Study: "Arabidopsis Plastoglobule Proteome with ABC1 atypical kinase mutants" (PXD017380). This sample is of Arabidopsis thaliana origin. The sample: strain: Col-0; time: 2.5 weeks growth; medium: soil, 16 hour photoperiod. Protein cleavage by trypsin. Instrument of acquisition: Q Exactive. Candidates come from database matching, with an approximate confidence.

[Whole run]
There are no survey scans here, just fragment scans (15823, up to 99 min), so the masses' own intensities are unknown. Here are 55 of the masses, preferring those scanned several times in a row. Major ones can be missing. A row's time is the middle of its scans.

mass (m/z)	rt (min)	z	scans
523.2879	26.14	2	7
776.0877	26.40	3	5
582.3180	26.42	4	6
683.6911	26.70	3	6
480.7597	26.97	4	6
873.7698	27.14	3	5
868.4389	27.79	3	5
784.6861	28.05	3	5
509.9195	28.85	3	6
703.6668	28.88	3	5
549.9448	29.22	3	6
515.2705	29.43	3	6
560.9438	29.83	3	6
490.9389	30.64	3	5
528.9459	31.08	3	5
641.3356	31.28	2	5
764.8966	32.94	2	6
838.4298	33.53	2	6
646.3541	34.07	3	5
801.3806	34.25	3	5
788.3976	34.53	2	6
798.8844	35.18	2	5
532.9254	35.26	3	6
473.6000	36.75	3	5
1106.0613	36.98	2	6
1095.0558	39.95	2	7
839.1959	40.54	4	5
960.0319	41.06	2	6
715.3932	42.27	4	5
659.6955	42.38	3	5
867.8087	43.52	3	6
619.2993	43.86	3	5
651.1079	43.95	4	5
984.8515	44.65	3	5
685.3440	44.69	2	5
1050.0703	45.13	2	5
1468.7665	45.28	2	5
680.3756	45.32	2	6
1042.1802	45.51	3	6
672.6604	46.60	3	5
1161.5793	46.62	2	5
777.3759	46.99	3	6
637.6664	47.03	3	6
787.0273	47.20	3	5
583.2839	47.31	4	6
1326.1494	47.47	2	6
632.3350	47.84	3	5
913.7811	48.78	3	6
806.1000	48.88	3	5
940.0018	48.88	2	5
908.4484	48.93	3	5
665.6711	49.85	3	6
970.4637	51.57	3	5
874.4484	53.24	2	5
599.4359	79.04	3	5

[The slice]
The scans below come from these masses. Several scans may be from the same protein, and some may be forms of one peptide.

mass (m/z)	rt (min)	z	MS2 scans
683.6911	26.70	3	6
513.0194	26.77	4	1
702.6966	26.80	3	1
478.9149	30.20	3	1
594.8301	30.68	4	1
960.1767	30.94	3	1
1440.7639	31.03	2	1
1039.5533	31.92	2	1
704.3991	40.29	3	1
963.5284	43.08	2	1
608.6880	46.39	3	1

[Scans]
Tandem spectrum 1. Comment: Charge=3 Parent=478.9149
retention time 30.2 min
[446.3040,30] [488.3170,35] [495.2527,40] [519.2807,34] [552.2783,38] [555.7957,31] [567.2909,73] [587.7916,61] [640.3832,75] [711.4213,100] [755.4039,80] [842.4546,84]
Leading candidate: LFANM(ox)MAGHSLVK
Est. probability: 0.85
Close rivals: LFANMM(ox)AGHSLVK, 0.10
These differ only in where the modification sits.
Protein: ATP synthase subunit a-2 (ATP6-2, P92547) (or a close relative)
Assignments, assuming the first: 446.30 -> y4, 495.25 -> y9(2+), 552.28 -> y10(2+), 555.80 -> y11-64(2+), 587.79 -> y11(2+), 640.38 -> y6, 711.42 -> y7, 842.45 -> y8

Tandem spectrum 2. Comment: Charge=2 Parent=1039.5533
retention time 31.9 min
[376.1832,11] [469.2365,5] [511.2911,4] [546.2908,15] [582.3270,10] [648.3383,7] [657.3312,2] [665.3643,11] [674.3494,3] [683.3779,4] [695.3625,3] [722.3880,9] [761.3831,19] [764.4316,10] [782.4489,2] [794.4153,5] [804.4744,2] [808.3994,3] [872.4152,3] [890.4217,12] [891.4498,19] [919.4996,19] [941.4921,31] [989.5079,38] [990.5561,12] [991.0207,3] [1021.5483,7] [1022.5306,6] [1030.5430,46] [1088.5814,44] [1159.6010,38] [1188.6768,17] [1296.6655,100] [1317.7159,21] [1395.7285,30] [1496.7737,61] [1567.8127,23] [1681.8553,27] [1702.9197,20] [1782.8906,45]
Leading candidate: PVVTNATVHAVVESQGLNDK
Est. probability: 0.99
Protein: Large ribosomal subunit protein bL21c (RPL21, P51412)
Assignments: 376.18 -> y3, 511.29 -> b5, 546.29 -> y5, 582.33 -> b6, 657.33 -> y6-17, 665.36 -> b7-18, 674.35 -> y6, 683.38 -> b7, 761.38 -> y7, 764.43 -> b8-18, 782.45 -> b8, 872.42 -> y8-18, 890.42 -> y8, 919.50 -> b9, 941.49 -> y18(2+), 989.51 -> y9, 990.56 -> b10, 991.02 -> y19(2+), 1030.54 -> precursor-18(2+), 1159.60 -> y11, 1188.68 -> b12, 1296.67 -> y12, 1317.72 -> b13, 1395.73 -> y13, 1496.77 -> y14, 1567.81 -> y15, 1681.86 -> y16, 1702.92 -> b17, 1782.89 -> y17

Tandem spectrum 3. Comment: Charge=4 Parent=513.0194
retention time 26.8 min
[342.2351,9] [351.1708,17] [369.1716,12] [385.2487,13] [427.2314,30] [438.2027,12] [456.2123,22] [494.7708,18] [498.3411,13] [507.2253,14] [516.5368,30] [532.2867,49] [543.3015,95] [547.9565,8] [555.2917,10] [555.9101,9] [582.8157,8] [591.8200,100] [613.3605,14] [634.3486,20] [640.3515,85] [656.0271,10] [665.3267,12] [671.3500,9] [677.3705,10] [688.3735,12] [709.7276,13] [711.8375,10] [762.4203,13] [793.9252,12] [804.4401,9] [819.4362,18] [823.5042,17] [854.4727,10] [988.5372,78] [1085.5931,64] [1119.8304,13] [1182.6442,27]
Leading candidate: NISPPSSSPPPPSAEEVTKK
Est. probability: 0.90
Protein: hypothetical protein (AT9943_LOCUS7823, A0A7G2EE86)
Assignments: 427.23 -> y12(3+), 456.21 -> int. PPSSS, 494.77 -> y9(2+), 543.30 -> y10(2+), 582.82 -> y11-18(2+), 591.82 -> y11(2+), 640.35 -> y12(2+), 665.33 -> b7-18, 804.44 -> y7, 819.44 -> y16(2+), 988.54 -> y9, 1085.59 -> y10, 1182.64 -> y11

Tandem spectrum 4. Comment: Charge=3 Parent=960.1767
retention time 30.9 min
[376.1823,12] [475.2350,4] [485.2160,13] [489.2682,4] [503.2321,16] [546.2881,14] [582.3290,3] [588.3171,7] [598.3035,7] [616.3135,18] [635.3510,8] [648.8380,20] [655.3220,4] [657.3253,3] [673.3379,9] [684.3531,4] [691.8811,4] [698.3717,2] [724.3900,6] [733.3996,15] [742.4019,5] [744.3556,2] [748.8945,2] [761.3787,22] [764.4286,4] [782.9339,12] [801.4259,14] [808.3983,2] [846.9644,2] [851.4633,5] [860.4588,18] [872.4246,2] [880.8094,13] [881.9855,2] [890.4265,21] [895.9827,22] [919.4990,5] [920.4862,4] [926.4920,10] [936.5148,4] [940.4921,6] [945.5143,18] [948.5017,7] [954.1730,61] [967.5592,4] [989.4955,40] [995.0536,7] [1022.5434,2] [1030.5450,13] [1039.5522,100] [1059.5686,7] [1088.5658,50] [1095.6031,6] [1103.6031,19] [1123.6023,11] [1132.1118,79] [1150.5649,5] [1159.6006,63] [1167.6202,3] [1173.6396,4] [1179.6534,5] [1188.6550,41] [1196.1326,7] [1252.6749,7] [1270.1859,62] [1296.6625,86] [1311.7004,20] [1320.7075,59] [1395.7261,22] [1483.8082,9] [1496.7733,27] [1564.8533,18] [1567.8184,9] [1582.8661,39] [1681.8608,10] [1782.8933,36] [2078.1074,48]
Relative to scan 2, the neutral mass is about 800.42 Da heavier. Shared peaks include scan 2's y9, y11, y12, y13, y14, y15, y16 and y17. Moved by the same mass: scan 2's b5 to 1311.70 (b12 here), b7 to 1483.81 (b14 here), b8 to 1582.87 (b15 here).
Leading candidate: THTYIGKPVVTNATVHAVVESQGLNDK
Est. probability: 0.99
Protein: Large ribosomal subunit protein bL21c (RPL21, P51412)
Assignments: 376.18 -> y3, 475.24 -> a4, 485.22 -> b4-18, 489.27 -> y4, 503.23 -> b4, 546.29 -> y5, 582.33 -> int. PVVTNA, 588.32 -> a5, 598.30 -> b5-18, 616.31 -> b5, 648.84 -> y12(2+), 655.32 -> b6-18, 657.33 -> y6-17, 673.34 -> b6, 691.88 -> b13(2+), 698.37 -> y13(2+), 733.40 -> b14-18(2+), 742.40 -> b14(2+), 744.36 -> y7-17, 748.89 -> y14(2+), 761.38 -> y7, 782.93 -> b15-18(2+), 801.43 -> b7, 851.46 -> b16-18(2+), 860.46 -> b16(2+), 872.42 -> y8-18, 880.81 -> y25(3+), 890.43 -> y8, 895.98 -> b17(2+), 926.49 -> y26(3+), 936.51 -> b18-18(2+), 945.51 -> b18(2+), 954.17 -> precursor-18(3+), 989.50 -> y9, 995.05 -> b19(2+), 1030.55 -> y20-18(2+), 1039.55 -> y20(2+), 1059.57 -> b20(2+), 1088.57 -> y10, 1103.60 -> y21(2+), 1123.60 -> y22-17(2+), 1132.11 -> y22(2+), 1159.60 -> y11, 1179.65 -> b11-18, 1188.66 -> y23(2+), 1270.19 -> y24(2+), 1296.66 -> y12, 1311.70 -> b12, 1320.71 -> y25(2+), 1395.73 -> y13, 1483.81 -> b14, 1496.77 -> y14, 1564.85 -> b15-18, 1567.82 -> y15, 1582.87 -> b15, 1681.86 -> y16, 1782.89 -> y17, 2078.11 -> y20

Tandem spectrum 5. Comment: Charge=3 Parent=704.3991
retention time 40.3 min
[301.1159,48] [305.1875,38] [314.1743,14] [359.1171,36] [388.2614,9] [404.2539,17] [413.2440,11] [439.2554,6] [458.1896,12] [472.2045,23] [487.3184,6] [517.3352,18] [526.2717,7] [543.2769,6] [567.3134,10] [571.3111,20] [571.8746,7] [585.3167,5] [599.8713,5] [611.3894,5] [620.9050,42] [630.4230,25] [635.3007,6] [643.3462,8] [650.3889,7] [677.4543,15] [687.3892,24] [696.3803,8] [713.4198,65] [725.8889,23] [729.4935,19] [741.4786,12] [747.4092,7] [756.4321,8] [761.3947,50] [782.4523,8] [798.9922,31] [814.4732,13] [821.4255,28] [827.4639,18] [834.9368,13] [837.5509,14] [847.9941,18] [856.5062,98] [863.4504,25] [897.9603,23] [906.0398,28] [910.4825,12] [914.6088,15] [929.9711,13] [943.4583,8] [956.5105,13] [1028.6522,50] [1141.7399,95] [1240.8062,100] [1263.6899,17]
Leading candidate: DANVDDQIVLNK(cam)VLLVGTK
Est. probability: 0.90
Protein: Large ribosomal subunit protein bL21c (RPL21, P51412)
Assignments: 301.12 -> b3, 305.19 -> y3, 404.25 -> y4, 458.19 -> int. VDDQ, 472.20 -> int. DDQI, 517.34 -> y5, 620.91 -> y11(2+), 630.42 -> y6, 677.45 -> y12(2+), 729.49 -> y7, 741.48 -> y13(2+), 798.99 -> y14(2+), 847.99 -> y15-17(2+), 856.51 -> y15(2+), 906.04 -> y16(2+), 914.61 -> y8, 1028.65 -> y9, 1141.74 -> y10, 1240.81 -> y11

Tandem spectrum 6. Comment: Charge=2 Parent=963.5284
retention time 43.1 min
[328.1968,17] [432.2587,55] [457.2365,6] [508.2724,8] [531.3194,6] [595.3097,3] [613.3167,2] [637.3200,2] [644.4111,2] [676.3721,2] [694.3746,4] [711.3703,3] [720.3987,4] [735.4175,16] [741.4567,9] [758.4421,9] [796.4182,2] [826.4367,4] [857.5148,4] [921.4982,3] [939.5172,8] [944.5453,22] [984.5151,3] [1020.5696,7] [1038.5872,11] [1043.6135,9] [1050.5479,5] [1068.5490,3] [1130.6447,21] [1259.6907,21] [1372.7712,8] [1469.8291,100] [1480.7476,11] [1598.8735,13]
Leading candidate: DVIEPLESVSVNLVPTSK
Est. probability: 0.99
Protein: PsbP-like protein 1, chloroplastic (PPL1, P82538)
Assignments: 457.24 -> b4, 531.32 -> y5, 735.42 -> y14(2+), 758.44 -> y7, 796.42 -> b7, 857.51 -> y8, 944.55 -> y9, 1043.61 -> y10, 1130.64 -> y11, 1259.69 -> y12, 1372.77 -> y13, 1469.83 -> y14, 1598.87 -> y15

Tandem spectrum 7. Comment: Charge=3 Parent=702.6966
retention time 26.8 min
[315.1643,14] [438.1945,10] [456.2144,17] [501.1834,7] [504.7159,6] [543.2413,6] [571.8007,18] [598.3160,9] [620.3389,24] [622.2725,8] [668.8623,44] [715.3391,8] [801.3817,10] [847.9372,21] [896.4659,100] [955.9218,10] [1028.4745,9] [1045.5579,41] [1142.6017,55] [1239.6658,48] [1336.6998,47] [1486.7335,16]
Leading candidate: NISPPSSSPPPPSAEEVTK(cam)K
Est. probability: 0.30
Close rivals: something else, 0.70
Protein: hypothetical protein (AT9943_LOCUS7823, A0A7G2EE86), if the peptide is right
Assignments: 315.16 -> b3, 456.21 -> int. PPSSS, 571.80 -> y10(2+), 620.34 -> y11(2+), 668.86 -> y12(2+), 847.94 -> y16(2+), 896.47 -> y17(2+), 1045.56 -> y9, 1142.60 -> y10, 1239.67 -> y11, 1336.70 -> y12

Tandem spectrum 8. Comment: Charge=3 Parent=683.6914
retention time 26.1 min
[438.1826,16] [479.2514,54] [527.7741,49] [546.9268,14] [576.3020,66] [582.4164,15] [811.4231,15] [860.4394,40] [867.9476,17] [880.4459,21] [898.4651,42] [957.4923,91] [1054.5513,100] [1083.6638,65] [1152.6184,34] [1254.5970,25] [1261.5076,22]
Leading candidate: KNISPPSSSPPPPSAEEVTK
Est. probability: 0.90
Protein: hypothetical protein (AT9943_LOCUS7823, A0A7G2EE86)
Assignments: 479.25 -> y9(2+), 527.77 -> y10(2+), 576.30 -> y11(2+), 811.42 -> b8, 860.44 -> y8, 880.45 -> b9-18, 898.47 -> b9, 957.49 -> y9, 1054.55 -> y10

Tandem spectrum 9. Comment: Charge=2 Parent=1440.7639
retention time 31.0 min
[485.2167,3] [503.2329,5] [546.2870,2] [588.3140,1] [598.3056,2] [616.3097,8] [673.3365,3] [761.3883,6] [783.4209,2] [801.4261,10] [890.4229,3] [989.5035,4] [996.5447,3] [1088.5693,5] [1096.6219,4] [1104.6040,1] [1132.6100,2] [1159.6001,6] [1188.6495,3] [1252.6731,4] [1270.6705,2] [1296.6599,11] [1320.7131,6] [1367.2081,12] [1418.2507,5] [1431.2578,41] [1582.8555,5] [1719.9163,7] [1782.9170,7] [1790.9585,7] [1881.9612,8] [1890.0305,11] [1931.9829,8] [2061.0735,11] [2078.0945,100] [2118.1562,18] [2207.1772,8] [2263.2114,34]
Leading candidate: THTYIGKPVVTNATVHAVVESQGLNDK picked at isotope +2
Est. probability: 0.99
Protein: Large ribosomal subunit protein bL21c (RPL21, P51412)
Assignments: 485.22 -> b4-18, 503.23 -> b4, 546.29 -> y5, 588.31 -> a5, 598.31 -> b5-18, 616.31 -> b5, 673.34 -> b6, 761.39 -> y7, 783.42 -> b7-18, 801.43 -> b7, 890.42 -> y8, 989.50 -> y9, 1088.57 -> y10, 1096.62 -> b10, 1159.60 -> y11, 1188.65 -> y23(2+), 1296.66 -> y12, 1320.71 -> y25(2+), 1431.26 -> precursor-17(2+), 1582.86 -> b15, 1719.92 -> b16, 1782.92 -> y17, 1790.96 -> b17, 1881.96 -> y18, 1890.03 -> b18, 2061.07 -> y20-17, 2078.09 -> y20, 2118.16 -> b20, 2263.21 -> y22

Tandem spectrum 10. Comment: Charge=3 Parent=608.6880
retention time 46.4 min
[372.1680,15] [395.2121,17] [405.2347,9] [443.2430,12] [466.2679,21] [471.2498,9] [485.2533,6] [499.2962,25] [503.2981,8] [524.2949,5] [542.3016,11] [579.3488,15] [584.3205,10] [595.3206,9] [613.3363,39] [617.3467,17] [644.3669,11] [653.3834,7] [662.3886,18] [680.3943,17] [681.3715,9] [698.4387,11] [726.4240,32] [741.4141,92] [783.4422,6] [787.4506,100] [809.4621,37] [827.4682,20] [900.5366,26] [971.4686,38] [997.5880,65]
Leading candidate: FPPTVALTPIVANWIGK
Est. probability: 0.99
Protein: hypothetical protein (AT9943_LOCUS7823, A0A7G2EE86)
Assignments: 372.17 -> int. ANW, 466.27 -> int. PPTVA, 485.25 -> int. ANWI, 499.30 -> y9(2+), 503.30 -> y4, 524.29 -> b5-18, 542.30 -> b5, 579.35 -> int. PPTVAL, 595.32 -> b6-18, 613.34 -> b6, 617.35 -> y5, 681.37 -> int. PIVANW, 726.42 -> b7, 787.45 -> y7, 809.46 -> b8-18, 827.47 -> b8, 900.54 -> y8, 997.59 -> y9

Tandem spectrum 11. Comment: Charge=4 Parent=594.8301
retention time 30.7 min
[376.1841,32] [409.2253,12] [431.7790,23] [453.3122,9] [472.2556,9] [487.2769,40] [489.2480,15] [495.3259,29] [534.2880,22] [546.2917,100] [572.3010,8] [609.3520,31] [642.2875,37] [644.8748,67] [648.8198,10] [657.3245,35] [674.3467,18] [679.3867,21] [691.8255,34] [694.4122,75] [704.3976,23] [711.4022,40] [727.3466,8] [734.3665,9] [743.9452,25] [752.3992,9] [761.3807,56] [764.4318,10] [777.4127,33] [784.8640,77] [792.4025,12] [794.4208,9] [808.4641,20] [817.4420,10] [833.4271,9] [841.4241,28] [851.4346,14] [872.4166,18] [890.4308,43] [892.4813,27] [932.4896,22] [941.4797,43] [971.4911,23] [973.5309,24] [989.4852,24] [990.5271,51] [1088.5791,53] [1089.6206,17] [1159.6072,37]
Compared with scan 2, the neutral mass is about 298.20 Da heavier. The peaks in common include that scan's y3, y5, y6, y7, y8, y9, y11 and y18(2+).
Leading candidate: IGKPVVTNATVHAVVESQGLNDK
Est. probability: 0.99
Protein: Large ribosomal subunit protein bL21c (RPL21, P51412)
Assignments: 376.18 -> y3, 495.33 -> b5, 546.29 -> y5, 609.35 -> b12(2+), 644.87 -> b13(2+), 648.82 -> y12(2+), 657.32 -> y6-17, 674.35 -> y6, 694.41 -> b14(2+), 743.95 -> b15(2+), 761.38 -> y7, 808.46 -> b16(2+), 841.42 -> y16(2+), 872.42 -> y8-18, 890.43 -> y8, 932.49 -> y18-18(2+), 941.48 -> y18(2+), 971.49 -> y9-18, 989.49 -> y9, 1088.58 -> y10, 1159.61 -> y11

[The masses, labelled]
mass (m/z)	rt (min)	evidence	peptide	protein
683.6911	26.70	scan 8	KNISPPSSSPPPPSAEEVTK	hypothetical protein (A0A7G2EE86)
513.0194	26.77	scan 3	NISPPSSSPPPPSAEEVTKK	hypothetical protein (A0A7G2EE86)
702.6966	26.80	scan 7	NISPPSSSPPPPSAEEVTK(cam)K (only a guess)	hypothetical protein (A0A7G2EE86), if the peptide is right
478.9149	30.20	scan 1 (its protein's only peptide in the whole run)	LFANM(ox)MAGHSLVK (site uncertain)	ATP6-2 (or a close relative) (rests on one peptide)
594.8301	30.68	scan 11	IGKPVVTNATVHAVVESQGLNDK	RPL21
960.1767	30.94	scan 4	THTYIGKPVVTNATVHAVVESQGLNDK	RPL21
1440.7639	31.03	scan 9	THTYIGKPVVTNATVHAVVESQGLNDK picked at isotope +2	RPL21
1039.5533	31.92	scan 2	PVVTNATVHAVVESQGLNDK	RPL21
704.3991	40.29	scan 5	DANVDDQIVLNK(cam)VLLVGTK	RPL21
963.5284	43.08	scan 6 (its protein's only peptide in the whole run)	DVIEPLESVSVNLVPTSK	PPL1 (rests on one peptide)
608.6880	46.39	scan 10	FPPTVALTPIVANWIGK	hypothetical protein (A0A7G2EE86)

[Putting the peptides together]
- Scans 2, 4, 5, 9 and 11: 4 peptides of Large ribosomal subunit protein bL21c (RPL21, P51412). These scans cover residues 126-171 of its 220 residues.
- Scans 3, 8 and 10: 3 peptides of hypothetical protein (AT9943_LOCUS7823, A0A7G2EE86). These scans cover residues 50-70 and 175-191 of its 891 residues. Scan 7 may belong here too.